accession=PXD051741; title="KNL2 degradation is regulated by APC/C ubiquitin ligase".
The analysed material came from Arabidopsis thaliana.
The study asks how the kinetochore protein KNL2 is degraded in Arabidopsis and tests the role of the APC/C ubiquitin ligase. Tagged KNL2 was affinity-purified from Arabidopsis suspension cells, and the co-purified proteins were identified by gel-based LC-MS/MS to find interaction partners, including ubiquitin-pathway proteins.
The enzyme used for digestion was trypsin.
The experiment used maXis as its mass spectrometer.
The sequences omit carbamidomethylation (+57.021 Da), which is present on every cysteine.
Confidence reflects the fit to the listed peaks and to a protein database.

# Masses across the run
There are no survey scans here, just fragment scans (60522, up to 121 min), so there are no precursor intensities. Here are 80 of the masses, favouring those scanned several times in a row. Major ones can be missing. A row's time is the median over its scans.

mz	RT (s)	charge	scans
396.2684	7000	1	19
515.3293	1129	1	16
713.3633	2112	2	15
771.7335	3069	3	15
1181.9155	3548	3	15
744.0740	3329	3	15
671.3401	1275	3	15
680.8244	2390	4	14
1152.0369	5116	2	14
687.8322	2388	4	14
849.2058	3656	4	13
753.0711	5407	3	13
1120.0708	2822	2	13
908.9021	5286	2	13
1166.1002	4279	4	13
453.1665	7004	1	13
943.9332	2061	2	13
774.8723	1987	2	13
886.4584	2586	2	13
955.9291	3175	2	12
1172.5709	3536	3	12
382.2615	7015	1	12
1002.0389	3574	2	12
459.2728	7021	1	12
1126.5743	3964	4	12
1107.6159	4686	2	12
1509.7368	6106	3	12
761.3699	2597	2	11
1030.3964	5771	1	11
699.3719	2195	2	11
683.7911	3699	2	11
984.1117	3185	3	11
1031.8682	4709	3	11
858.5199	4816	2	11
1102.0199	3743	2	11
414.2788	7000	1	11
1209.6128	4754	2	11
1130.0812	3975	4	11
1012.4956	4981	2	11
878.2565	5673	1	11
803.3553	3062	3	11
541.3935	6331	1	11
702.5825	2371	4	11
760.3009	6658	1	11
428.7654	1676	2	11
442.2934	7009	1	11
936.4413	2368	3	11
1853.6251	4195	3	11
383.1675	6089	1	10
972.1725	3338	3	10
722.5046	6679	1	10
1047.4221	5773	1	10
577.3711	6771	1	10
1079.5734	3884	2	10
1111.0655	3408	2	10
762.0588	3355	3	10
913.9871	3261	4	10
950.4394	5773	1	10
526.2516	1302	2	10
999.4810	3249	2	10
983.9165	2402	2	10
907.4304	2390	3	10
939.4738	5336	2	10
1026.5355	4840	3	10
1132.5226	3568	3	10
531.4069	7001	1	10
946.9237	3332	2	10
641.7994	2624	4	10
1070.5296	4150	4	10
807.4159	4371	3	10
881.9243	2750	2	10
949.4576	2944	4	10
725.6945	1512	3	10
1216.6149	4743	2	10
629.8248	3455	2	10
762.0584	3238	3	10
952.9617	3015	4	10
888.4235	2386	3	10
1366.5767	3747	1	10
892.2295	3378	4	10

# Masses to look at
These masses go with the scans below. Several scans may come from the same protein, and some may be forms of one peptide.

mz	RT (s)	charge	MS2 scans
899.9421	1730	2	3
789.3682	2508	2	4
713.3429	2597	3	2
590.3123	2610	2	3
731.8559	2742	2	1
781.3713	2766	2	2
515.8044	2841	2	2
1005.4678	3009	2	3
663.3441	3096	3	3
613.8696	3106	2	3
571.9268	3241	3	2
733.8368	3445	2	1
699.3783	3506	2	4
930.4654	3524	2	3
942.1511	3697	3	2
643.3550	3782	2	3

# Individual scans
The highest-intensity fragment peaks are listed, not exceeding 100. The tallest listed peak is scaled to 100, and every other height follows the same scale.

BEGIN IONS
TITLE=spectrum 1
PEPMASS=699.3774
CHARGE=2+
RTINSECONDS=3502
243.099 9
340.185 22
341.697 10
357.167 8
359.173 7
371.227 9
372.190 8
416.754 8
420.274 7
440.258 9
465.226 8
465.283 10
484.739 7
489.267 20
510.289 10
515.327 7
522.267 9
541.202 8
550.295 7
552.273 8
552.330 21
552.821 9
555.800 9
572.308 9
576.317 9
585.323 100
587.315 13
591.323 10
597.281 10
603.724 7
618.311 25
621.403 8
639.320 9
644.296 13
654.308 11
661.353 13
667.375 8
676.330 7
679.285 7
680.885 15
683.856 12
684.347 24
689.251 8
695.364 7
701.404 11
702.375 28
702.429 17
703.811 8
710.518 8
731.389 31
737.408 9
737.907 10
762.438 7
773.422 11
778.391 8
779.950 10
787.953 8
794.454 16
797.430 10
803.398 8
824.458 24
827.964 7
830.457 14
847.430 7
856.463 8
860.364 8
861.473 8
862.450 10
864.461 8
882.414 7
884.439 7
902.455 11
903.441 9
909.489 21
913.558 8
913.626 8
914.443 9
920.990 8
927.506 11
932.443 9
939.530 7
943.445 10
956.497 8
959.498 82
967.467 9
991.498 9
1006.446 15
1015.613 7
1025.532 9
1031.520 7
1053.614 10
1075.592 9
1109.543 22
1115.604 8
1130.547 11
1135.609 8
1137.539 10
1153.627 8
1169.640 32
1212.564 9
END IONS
Best hit: DIPIEVLELDNK, 99%
Source protein: Eukaryotic translation initiation factor 3 subunit B (TIF3B1, Q9C5Z1)
What each peak is:
- 585.32: y10²⁺
- 959.50: y8
- 1169.64: y10
- 731.39: y6
- 618.31: y5
- 340.19: internal PIE
- 909.49: b8
- 489.27: y4
- 830.46: y7
- 576.32: y10-H2O²⁺
- 667.38: b6
- 550.30: b5-H2O
- 762.44: b7-H2O

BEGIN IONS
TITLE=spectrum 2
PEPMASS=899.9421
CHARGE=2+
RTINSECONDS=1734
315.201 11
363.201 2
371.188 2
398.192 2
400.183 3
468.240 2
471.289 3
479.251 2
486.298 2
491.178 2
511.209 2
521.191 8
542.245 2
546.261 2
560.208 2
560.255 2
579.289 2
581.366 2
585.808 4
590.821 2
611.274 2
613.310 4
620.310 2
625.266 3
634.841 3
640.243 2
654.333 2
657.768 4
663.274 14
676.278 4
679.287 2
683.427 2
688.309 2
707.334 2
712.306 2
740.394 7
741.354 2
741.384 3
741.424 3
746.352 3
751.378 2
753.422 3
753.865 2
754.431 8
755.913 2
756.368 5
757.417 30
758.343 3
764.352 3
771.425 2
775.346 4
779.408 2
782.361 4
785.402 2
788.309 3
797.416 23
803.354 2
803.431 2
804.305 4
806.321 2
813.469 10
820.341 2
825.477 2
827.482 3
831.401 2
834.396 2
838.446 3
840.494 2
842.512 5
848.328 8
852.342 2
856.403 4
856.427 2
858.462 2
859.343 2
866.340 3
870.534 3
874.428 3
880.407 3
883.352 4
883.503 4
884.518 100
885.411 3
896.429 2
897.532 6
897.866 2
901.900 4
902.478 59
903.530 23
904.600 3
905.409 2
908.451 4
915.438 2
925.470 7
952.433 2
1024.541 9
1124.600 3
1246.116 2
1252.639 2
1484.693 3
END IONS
Best hit: SQTTEEVVQGPGN(deam)GVPAK, 95%
Source protein: ATP-dependent zinc metalloprotease FTSH 10, mitochondrial (FTSH10, Q8VZI8)
What each peak is:
- 797.42: y9
- 315.20: y3
- 1024.54: y11
- 740.39: y8
- 925.47: y10
- 908.45: y10-NH3
- 775.35: b7
- 856.40: b8-H2O
- 676.28: b6
- 1484.69: b15
- 471.29: y5
- 400.18: b4-H2O
- 856.43: y17²⁺
- 1252.64: y13

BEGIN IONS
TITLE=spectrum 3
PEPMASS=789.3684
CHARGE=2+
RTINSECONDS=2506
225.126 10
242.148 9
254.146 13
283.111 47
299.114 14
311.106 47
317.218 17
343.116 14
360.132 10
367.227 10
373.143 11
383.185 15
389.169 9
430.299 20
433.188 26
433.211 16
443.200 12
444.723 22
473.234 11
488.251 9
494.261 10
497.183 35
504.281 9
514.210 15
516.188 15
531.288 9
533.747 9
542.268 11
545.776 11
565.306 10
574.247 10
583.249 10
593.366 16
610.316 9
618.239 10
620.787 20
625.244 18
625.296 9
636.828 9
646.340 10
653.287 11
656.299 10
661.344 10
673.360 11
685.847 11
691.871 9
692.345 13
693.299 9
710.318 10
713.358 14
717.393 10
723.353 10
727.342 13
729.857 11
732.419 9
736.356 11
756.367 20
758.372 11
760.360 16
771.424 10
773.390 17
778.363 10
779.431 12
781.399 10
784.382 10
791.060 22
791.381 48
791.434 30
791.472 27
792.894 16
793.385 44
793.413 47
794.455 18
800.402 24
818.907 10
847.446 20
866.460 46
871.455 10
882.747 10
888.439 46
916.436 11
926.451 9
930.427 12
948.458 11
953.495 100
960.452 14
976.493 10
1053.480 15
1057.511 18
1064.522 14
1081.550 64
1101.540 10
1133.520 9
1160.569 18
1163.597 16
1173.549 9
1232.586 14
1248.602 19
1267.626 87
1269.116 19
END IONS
Best hit: M(ox)YWQSSGEYLAVK, 99%
Source protein: Eukaryotic translation initiation factor 3 subunit B (TIF3B1, Q9C5Z1)
What each peak is:
- 953.50: y9
- 1267.63: y11
- 1081.55: y10
- 283.11: a2
- 311.11: b2
- 866.46: y8
- 497.18: b3
- 433.19: b3-CH4SO
- 430.30: y4
- 625.24: b4
- 317.22: y3
- 593.37: y5
- 1064.52: y10-NH3
- 779.43: y7

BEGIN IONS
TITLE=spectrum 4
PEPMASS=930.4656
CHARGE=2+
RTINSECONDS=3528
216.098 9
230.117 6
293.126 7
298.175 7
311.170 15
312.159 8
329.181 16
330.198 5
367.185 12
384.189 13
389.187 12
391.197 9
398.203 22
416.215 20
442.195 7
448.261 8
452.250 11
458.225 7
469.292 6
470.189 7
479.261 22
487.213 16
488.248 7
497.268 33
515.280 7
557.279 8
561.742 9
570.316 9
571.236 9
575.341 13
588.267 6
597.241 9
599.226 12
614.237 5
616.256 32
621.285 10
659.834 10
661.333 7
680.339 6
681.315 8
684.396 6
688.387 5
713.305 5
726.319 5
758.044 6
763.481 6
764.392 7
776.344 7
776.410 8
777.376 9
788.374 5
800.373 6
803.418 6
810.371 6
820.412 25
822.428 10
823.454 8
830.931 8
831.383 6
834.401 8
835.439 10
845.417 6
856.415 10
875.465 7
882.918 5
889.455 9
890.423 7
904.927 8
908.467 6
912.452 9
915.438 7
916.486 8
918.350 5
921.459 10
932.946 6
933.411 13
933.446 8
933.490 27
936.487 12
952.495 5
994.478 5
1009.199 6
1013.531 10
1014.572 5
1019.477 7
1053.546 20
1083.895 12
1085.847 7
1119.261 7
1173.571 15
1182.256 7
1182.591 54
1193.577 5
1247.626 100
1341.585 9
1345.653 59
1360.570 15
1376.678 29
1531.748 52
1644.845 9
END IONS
Best hit: NTISVYETETFSLIDK, 99%
Source protein: Eukaryotic translation initiation factor 3 subunit B (TIF3B1, Q9C5Z1)
What each peak is:
- 1345.65: y11
- 1182.59: y10
- 1531.75: y13
- 497.27: b5-H2O
- 398.20: b4-H2O
- 416.22: b4
- 1053.55: y9
- 329.18: b3
- 311.17: b3-H2O
- 575.34: y5
- 921.46: precursor-H2O²⁺
- 216.10: b2
- 1644.85: y14
- 823.45: y7
- 312.16: b3-NH3
- 890.42: b8-H2O
- 1019.48: b9-H2O
- 515.28: b5
- 952.50: y8

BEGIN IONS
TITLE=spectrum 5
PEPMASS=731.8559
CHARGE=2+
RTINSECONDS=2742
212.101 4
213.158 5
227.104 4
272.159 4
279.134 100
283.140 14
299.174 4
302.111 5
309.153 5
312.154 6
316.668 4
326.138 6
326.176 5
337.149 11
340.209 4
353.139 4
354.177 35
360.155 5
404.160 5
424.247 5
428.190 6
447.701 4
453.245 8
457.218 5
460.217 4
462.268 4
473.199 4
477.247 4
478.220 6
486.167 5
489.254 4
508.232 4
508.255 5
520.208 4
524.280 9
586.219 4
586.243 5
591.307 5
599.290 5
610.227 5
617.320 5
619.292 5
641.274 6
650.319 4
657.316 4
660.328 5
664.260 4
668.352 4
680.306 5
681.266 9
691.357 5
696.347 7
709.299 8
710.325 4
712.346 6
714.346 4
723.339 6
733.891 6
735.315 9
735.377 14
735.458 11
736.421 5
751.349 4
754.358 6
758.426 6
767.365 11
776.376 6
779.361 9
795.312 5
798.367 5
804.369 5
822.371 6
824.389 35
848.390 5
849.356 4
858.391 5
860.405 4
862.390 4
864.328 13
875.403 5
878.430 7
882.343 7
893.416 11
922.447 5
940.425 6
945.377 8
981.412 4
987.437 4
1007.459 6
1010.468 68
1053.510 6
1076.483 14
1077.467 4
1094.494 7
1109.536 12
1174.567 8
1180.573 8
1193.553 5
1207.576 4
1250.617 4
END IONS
Best hit: (+26)-QGAAVWGGADTFTR, 90%
Source protein: Eukaryotic translation initiation factor 3 subunit B (TIF3B1, Q9C5Z1)
What each peak is:
- 1010.47: y9
- 354.18: b4
- 283.14: b3
- 1109.54: y10
- 337.15: b4-NH3
- 767.37: y7
- 524.28: y4
- 1180.57: y11
- 453.25: b5
- 696.35: b7
- 723.34: precursor-NH3²⁺
- 668.35: a7
- 212.10: b2

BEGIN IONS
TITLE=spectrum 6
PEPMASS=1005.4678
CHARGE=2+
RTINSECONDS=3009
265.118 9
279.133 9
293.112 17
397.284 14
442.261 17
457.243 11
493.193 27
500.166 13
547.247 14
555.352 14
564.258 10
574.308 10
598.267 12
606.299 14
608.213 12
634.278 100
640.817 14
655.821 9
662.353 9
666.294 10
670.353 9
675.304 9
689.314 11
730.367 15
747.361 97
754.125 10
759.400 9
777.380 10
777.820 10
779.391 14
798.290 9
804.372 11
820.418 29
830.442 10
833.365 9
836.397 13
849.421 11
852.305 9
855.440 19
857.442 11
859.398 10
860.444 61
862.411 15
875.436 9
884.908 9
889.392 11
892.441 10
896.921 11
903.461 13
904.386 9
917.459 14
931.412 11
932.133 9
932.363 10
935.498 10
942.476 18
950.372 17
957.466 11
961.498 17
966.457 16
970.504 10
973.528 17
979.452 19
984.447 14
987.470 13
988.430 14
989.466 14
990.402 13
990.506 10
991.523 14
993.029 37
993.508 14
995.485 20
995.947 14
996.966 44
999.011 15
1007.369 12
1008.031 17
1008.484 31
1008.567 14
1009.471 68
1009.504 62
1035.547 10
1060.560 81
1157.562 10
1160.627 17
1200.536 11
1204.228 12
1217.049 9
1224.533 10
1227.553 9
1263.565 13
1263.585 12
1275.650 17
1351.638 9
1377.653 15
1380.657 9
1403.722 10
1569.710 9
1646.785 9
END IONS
Best hit: YEAEDQDVSLLLSEQDR, 99%
Source protein: Eukaryotic translation initiation factor 3 subunit B (TIF3B1, Q9C5Z1)
What each peak is:
- 634.28: y5
- 747.36: y6
- 1060.56: y9
- 860.44: y7
- 493.19: b4
- 973.53: y8
- 950.37: b8
- 293.11: b2
- 547.25: y4
- 1263.57: b11
- 608.21: b5
- 932.36: b8-H2O
- 265.12: a2
- 1646.79: y14

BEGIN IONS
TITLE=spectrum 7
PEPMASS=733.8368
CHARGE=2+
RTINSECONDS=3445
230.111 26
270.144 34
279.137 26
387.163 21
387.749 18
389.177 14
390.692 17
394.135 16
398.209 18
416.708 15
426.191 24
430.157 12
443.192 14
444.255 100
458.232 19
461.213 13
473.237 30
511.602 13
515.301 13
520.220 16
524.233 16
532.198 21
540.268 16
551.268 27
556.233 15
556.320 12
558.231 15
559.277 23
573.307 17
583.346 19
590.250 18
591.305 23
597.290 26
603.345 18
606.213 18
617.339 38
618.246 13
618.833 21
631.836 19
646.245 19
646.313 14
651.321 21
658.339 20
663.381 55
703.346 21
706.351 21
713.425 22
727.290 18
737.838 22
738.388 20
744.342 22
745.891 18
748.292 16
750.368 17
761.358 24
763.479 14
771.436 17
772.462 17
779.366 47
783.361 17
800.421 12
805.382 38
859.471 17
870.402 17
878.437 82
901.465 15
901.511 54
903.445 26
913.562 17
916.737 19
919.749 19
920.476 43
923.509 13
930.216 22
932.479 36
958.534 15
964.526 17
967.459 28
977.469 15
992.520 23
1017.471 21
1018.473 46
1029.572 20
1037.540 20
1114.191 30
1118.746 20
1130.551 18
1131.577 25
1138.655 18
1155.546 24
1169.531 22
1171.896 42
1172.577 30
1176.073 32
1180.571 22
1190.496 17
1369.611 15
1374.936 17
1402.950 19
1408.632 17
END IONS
Best hit: DGYIFSWGYTEK as its M+1 isotope, 90%
Source protein: Periodic tryptophan protein 2 (PWP2, Q8VYZ5)
What each peak is:
- 1018.47: y8 isotope
- 597.29: y5
- 1017.47: y8
- 1130.55: y9
- 870.40: y7
- 540.27: y4

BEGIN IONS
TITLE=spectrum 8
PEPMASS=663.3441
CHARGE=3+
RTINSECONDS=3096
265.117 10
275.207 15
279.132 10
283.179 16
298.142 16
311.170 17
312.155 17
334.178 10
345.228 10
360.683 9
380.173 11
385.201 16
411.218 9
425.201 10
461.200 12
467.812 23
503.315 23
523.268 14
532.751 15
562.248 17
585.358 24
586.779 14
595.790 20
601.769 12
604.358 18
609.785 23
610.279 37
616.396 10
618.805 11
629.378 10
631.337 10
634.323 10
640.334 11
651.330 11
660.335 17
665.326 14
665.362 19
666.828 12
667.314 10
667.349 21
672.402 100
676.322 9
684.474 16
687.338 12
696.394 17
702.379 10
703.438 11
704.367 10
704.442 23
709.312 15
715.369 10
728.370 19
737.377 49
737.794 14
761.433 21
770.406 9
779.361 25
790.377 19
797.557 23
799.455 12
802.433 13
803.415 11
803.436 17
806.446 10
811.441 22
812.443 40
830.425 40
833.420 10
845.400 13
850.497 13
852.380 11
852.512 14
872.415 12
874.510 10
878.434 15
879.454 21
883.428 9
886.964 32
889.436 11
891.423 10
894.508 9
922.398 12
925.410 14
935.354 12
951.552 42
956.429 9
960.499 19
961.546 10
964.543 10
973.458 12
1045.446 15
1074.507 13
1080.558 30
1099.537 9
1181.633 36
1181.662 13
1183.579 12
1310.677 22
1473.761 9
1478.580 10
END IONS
Compared with scan 4, the neutral mass is about 128.09 Da heavier. Shifted by that mass: that scan's y5 to 703.44 (y6 here), y7 to 951.55 (y8 here), y9 to 1181.63 (y10 here), y10 to 1310.68 (y11 here), y11 to 1473.76 (y12 here).
Best hit: NTISVYETETFSLIDKK, 99%
Source protein: Eukaryotic translation initiation factor 3 subunit B (TIF3B1, Q9C5Z1)
What each peak is:
- 737.38: y12²⁺
- 951.55: y8
- 830.43: y14²⁺
- 1181.63: y10
- 886.96: y15²⁺
- 503.32: y4
- 1310.68: y11
- 728.37: y12-H2O²⁺
- 311.17: b3-H2O
- 312.16: b3-NH3
- 660.34: b6-H2O
- 275.21: y2
- 850.50: y7
- 703.44: y6
- 616.40: y5
- 1473.76: y12

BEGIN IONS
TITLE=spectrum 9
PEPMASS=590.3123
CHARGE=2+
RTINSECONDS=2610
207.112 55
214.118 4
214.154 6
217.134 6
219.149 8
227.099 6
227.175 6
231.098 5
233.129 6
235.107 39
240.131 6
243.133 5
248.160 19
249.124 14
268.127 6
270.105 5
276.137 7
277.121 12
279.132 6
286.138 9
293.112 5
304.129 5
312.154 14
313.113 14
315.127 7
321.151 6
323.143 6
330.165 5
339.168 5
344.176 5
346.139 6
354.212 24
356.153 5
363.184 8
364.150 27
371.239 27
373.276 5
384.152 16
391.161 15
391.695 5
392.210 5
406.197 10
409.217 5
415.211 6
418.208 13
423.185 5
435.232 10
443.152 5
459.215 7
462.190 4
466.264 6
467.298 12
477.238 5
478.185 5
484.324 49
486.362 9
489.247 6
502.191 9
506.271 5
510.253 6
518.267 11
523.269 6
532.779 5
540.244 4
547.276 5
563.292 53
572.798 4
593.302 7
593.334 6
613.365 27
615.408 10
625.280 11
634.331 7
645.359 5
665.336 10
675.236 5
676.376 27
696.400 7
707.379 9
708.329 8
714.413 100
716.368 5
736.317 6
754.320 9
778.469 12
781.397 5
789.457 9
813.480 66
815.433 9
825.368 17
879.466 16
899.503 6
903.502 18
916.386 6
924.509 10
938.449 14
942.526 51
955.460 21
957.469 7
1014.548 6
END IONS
Best hit: FENLLGAPYR, 99%
Source protein: Periodic tryptophan protein 2 (PWP2, Q8VYZ5)
What each peak is:
- 563.29: y5
- 676.38: y6
- 903.50: y8
- 391.16: b3
- 249.12: a2
- 418.21: y3-NH3
- 277.12: b2
- 435.23: y3
- 789.46: y7
- 489.25: y4-NH3
- 321.15: y2-NH3
- 506.27: y4
Likely also present: SFEVTELPVR [z=2] - b2 235.11, b3 364.15, y3 371.24, y4 484.32, y5 613.37, y6 714.41, y7 813.48, y8 942.53

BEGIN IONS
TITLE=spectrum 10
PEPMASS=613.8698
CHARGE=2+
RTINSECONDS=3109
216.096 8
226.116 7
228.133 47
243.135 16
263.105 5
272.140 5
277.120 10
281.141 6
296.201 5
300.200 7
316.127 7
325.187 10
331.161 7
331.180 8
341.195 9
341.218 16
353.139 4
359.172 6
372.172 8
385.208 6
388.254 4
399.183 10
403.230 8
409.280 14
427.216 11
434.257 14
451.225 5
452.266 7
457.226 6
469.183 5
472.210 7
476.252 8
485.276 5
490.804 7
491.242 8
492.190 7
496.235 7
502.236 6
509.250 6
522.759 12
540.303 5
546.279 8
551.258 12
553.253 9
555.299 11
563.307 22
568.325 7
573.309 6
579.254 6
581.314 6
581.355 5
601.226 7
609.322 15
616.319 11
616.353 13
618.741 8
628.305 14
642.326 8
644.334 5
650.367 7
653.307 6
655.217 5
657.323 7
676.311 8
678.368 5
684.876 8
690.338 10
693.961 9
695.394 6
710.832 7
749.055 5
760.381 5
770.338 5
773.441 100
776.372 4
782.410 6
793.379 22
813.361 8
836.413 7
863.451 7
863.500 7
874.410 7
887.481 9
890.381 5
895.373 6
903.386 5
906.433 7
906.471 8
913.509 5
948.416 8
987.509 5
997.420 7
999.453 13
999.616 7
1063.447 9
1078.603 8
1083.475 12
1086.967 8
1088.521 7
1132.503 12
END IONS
Best hit: LNLIPIESSLK, 99%
Source protein: Uncharacterized protein (At5g25590, A0A178UHX9)
What each peak is:
- 773.44: y7
- 228.13: b2
- 563.31: y5
- 341.22: b3
- 434.26: y4
- 427.22: internal PIES
- 546.28: y5-NH3
- 863.50: b8-NH3
- 999.62: y9

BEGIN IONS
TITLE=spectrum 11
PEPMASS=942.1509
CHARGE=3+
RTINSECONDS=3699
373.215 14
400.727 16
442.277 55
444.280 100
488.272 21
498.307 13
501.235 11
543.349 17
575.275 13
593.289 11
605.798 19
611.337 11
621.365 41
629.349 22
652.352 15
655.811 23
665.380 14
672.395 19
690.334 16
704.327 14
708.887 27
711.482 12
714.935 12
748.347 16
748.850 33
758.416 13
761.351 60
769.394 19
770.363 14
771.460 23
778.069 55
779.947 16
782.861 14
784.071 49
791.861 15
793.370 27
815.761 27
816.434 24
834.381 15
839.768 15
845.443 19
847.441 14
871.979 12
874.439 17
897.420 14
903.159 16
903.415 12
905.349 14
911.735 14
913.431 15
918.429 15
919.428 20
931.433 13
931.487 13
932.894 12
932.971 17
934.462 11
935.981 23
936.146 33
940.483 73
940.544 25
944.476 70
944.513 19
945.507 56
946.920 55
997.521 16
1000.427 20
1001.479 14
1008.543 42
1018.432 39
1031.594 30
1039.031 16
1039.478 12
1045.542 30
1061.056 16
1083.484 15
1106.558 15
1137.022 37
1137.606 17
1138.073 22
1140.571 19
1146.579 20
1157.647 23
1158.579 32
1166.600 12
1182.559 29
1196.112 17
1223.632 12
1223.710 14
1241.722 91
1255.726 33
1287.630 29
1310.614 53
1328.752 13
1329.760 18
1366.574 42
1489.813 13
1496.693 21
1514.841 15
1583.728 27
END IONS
Best hit: RPYWTESYVQWSPLGTYLVTLHK, 90%
Source protein: Eukaryotic translation initiation factor 3 subunit B (TIF3B1, Q9C5Z1)
What each peak is:
- 1241.72: y11
- 1310.61: b10
- 621.37: y11²⁺
- 936.15: precursor-H2O³⁺
- 748.85: b11²⁺
- 1031.59: y9
- 1182.56: b9
- 1583.73: b12
- 655.81: b10²⁺
- 1496.69: b11
- 944.51: y16-NH3²⁺
- 1329.76: y12 isotope
- 1196.11: y20-NH3²⁺
- 1061.06: y18²⁺
- 1514.84: y13
- 1083.48: b8
- 897.42: b14²⁺
- 1223.71: y11-H2O
- 498.31: y4
- 1328.75: y12

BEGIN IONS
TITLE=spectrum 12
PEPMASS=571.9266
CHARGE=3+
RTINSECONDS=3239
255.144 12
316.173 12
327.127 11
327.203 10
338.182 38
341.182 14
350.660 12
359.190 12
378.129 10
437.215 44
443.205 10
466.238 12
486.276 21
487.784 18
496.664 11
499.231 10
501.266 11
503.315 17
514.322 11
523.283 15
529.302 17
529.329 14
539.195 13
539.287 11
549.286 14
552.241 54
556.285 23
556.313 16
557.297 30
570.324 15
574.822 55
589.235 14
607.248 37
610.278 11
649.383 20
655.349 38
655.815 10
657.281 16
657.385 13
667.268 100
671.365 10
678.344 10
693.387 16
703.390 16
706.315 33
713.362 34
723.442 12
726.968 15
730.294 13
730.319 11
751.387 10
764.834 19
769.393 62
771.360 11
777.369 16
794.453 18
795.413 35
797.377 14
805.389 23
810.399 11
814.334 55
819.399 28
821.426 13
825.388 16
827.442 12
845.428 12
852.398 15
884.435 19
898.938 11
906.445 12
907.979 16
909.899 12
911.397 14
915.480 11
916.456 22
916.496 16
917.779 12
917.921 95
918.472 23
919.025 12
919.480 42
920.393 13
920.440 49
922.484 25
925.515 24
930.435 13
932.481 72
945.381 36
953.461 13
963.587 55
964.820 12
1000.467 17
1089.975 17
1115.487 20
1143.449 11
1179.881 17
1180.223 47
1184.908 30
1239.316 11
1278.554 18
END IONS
Best hit: SHIFAVNMFDDFDR, 99%
Source protein: Eukaryotic translation initiation factor 3 subunit B (TIF3B1, Q9C5Z1)
What each peak is:
- 667.27: y5
- 769.39: b7
- 814.33: y6
- 552.24: y4
- 437.22: y3
- 338.18: b3
- 655.35: b6
- 945.38: y7
- 556.29: b5
- 378.13: internal FDD
- 751.39: b7-H2O

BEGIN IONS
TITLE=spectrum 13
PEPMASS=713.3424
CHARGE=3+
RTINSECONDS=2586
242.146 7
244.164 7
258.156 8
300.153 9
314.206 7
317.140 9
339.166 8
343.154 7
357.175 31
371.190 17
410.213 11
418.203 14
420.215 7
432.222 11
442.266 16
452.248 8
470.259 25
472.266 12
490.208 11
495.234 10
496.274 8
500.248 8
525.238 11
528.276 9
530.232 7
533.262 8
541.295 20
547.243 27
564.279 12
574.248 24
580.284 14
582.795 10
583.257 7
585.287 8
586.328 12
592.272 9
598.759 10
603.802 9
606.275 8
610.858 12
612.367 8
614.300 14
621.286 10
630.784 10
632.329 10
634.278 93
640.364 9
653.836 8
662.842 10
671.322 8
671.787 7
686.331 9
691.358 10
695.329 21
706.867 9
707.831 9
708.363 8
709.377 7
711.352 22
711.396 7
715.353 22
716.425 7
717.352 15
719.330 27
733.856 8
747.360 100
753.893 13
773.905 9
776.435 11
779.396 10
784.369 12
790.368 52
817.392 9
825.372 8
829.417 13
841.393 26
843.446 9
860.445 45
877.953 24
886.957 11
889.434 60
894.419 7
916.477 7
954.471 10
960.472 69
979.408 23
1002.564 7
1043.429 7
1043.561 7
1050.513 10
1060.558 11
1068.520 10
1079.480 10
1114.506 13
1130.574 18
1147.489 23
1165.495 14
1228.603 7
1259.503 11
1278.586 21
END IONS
Against scan 6, this peptide measures about 128.08 Da heavier. Recurring here: scan 6's y4, y5, y6, y7 and y9. Moved by the same mass: scan 6's b4 to 621.29 (b5 here).
Best hit: KYEAEDQDVSLLLSEQDR, 99%
Source protein: Eukaryotic translation initiation factor 3 subunit B (TIF3B1, Q9C5Z1)
What each peak is:
- 747.36: y6
- 634.28: y5
- 860.45: y7
- 547.24: y4
- 574.25: b10-H2O²⁺
- 1147.49: b10-H2O
- 1278.59: b11
- 1165.50: b10
- 418.20: y3
- 1060.56: y9
- 490.21: b8²⁺
- 621.29: b5
- 630.78: b11-H2O²⁺
- 583.26: b10²⁺
- 314.21: internal SLL

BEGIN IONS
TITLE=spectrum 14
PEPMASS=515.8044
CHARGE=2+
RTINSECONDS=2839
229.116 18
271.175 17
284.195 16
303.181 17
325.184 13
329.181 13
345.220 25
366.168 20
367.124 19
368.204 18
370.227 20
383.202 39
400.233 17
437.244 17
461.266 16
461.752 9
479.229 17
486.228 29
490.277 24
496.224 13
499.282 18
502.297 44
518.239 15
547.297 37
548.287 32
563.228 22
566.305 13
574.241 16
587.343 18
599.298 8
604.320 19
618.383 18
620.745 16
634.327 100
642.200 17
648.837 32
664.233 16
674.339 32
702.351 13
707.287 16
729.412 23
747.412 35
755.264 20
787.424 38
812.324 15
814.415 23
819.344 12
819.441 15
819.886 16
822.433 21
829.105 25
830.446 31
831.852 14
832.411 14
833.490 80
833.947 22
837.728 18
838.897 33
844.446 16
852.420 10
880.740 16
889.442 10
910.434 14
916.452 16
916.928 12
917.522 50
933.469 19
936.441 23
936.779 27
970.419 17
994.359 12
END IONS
Best hit: IGLLSFPQR, 99%
Source protein: ATP-dependent zinc metalloprotease FTSH 10, mitochondrial (FTSH10, Q8VZI8)
What each peak is:
- 634.33: y5
- 917.52: y8
- 383.20: y3-NH3
- 547.30: y4
- 747.41: y6
- 729.41: y6-H2O
- 400.23: y3
- 303.18: y2
- 284.20: b3

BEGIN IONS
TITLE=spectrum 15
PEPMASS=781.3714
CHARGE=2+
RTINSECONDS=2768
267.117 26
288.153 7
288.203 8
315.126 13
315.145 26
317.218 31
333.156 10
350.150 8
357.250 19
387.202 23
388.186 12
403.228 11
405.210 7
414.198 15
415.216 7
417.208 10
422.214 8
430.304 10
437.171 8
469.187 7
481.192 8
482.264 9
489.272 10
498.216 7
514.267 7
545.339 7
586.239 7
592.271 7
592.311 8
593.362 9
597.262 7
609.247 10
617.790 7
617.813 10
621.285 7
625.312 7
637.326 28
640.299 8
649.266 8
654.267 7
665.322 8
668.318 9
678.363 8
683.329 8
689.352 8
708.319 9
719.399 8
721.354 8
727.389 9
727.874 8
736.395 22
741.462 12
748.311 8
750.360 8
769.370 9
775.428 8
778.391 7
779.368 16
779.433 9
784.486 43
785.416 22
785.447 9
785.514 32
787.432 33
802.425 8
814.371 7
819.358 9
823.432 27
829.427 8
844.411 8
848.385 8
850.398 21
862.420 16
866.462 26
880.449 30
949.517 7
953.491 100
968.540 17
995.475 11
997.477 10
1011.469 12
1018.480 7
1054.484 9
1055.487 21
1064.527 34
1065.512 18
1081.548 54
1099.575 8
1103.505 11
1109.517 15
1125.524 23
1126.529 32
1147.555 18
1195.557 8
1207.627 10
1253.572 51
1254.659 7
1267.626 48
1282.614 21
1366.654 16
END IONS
Relative to scan 3, this peptide measures about 15.99 Da lighter. Shared peaks include scan 3's y3, y4, y5, y7, y8, y9, y10 and y11. Shifted by that mass: scan 3's b3 to 481.19, b4 to 609.25.
Best hit: MYWQSSGEYLAVK, 99%
Source protein: Eukaryotic translation initiation factor 3 subunit B (TIF3B1, Q9C5Z1)
What each peak is:
- 953.49: y9
- 1081.55: y10
- 1267.63: y11
- 1064.53: y10-NH3
- 317.22: y3
- 866.46: y8
- 267.12: a2
- 430.30: y4
- 609.25: b4
- 779.43: y7
- 593.36: y5
- 481.19: b3
- 625.31: y11-H2O²⁺

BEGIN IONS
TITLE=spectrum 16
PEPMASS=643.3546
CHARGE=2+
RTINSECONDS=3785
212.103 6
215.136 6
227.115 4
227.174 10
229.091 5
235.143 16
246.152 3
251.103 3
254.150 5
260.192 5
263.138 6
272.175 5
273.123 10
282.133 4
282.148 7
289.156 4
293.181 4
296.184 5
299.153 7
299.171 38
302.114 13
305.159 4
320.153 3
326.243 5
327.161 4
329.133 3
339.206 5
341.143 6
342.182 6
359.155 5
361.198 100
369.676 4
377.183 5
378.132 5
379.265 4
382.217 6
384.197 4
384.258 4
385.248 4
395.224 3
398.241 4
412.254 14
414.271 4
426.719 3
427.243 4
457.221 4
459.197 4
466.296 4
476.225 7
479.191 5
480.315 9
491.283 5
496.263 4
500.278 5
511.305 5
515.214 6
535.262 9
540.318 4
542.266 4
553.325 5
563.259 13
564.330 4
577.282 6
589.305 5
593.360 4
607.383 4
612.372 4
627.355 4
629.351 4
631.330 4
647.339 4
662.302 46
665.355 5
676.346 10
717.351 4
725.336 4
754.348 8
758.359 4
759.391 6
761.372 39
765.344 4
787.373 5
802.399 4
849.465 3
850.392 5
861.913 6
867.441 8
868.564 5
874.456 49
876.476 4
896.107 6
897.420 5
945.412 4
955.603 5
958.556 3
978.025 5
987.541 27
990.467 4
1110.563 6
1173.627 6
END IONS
Best hit: LGQLLVWDWR, 99%
Source protein: Periodic tryptophan protein 2 (PWP2, Q8VYZ5)
What each peak is:
- 361.20: y2
- 874.46: y6
- 662.30: y4
- 761.37: y5
- 299.17: b3
- 987.54: y7
- 412.25: b4
- 302.11: internal WD
- 227.17: internal LL
- 282.15: b3-NH3
- 476.23: y3
- 326.24: internal LLV
- 384.26: a4
- 607.38: b6-NH3
- 459.20: y3-NH3
- 395.22: b4-NH3

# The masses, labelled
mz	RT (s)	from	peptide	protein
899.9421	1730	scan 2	SQTTEEVVQGPGN(deam)GVPAK	FTSH10
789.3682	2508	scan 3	M(ox)YWQSSGEYLAVK	TIF3B1
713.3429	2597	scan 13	KYEAEDQDVSLLLSEQDR	TIF3B1
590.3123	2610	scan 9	FENLLGAPYR	PWP2
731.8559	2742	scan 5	(+26)-QGAAVWGGADTFTR	TIF3B1
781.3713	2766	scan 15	MYWQSSGEYLAVK	TIF3B1
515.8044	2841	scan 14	IGLLSFPQR	FTSH10
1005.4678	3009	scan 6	YEAEDQDVSLLLSEQDR	TIF3B1
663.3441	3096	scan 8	NTISVYETETFSLIDKK	TIF3B1
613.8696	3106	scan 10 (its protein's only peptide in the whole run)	LNLIPIESSLK	Uncharacterized protein (A0A178UHX9) (rests on one peptide)
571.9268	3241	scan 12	SHIFAVNMFDDFDR	TIF3B1
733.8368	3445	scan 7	DGYIFSWGYTEK as its M+1 isotope	PWP2
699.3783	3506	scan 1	DIPIEVLELDNK	TIF3B1
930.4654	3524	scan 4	NTISVYETETFSLIDK	TIF3B1
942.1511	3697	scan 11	RPYWTESYVQWSPLGTYLVTLHK	TIF3B1
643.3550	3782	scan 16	LGQLLVWDWR	PWP2

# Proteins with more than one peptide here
- Scans 1, 3, 4, 5, 6, 8, 11, 12, 13 and 15: 9 peptides of Eukaryotic translation initiation factor 3 subunit B (TIF3B1, Q9C5Z1). These scans cover residues 133-146, 207-243, 337-353, 412-424, 448-459 and 630-647 of its 712 residues.
- Scans 2 and 14: 2 peptides of ATP-dependent zinc metalloprotease FTSH 10, mitochondrial (FTSH10, Q8VZI8). These scans cover residues 199-216 and 689-697 of its 813 residues.
- Scans 7, 9 and 16: 3 peptides of Periodic tryptophan protein 2 (PWP2, Q8VYZ5). These scans cover residues 5-14, 213-224 and 368-377 of its 900 residues.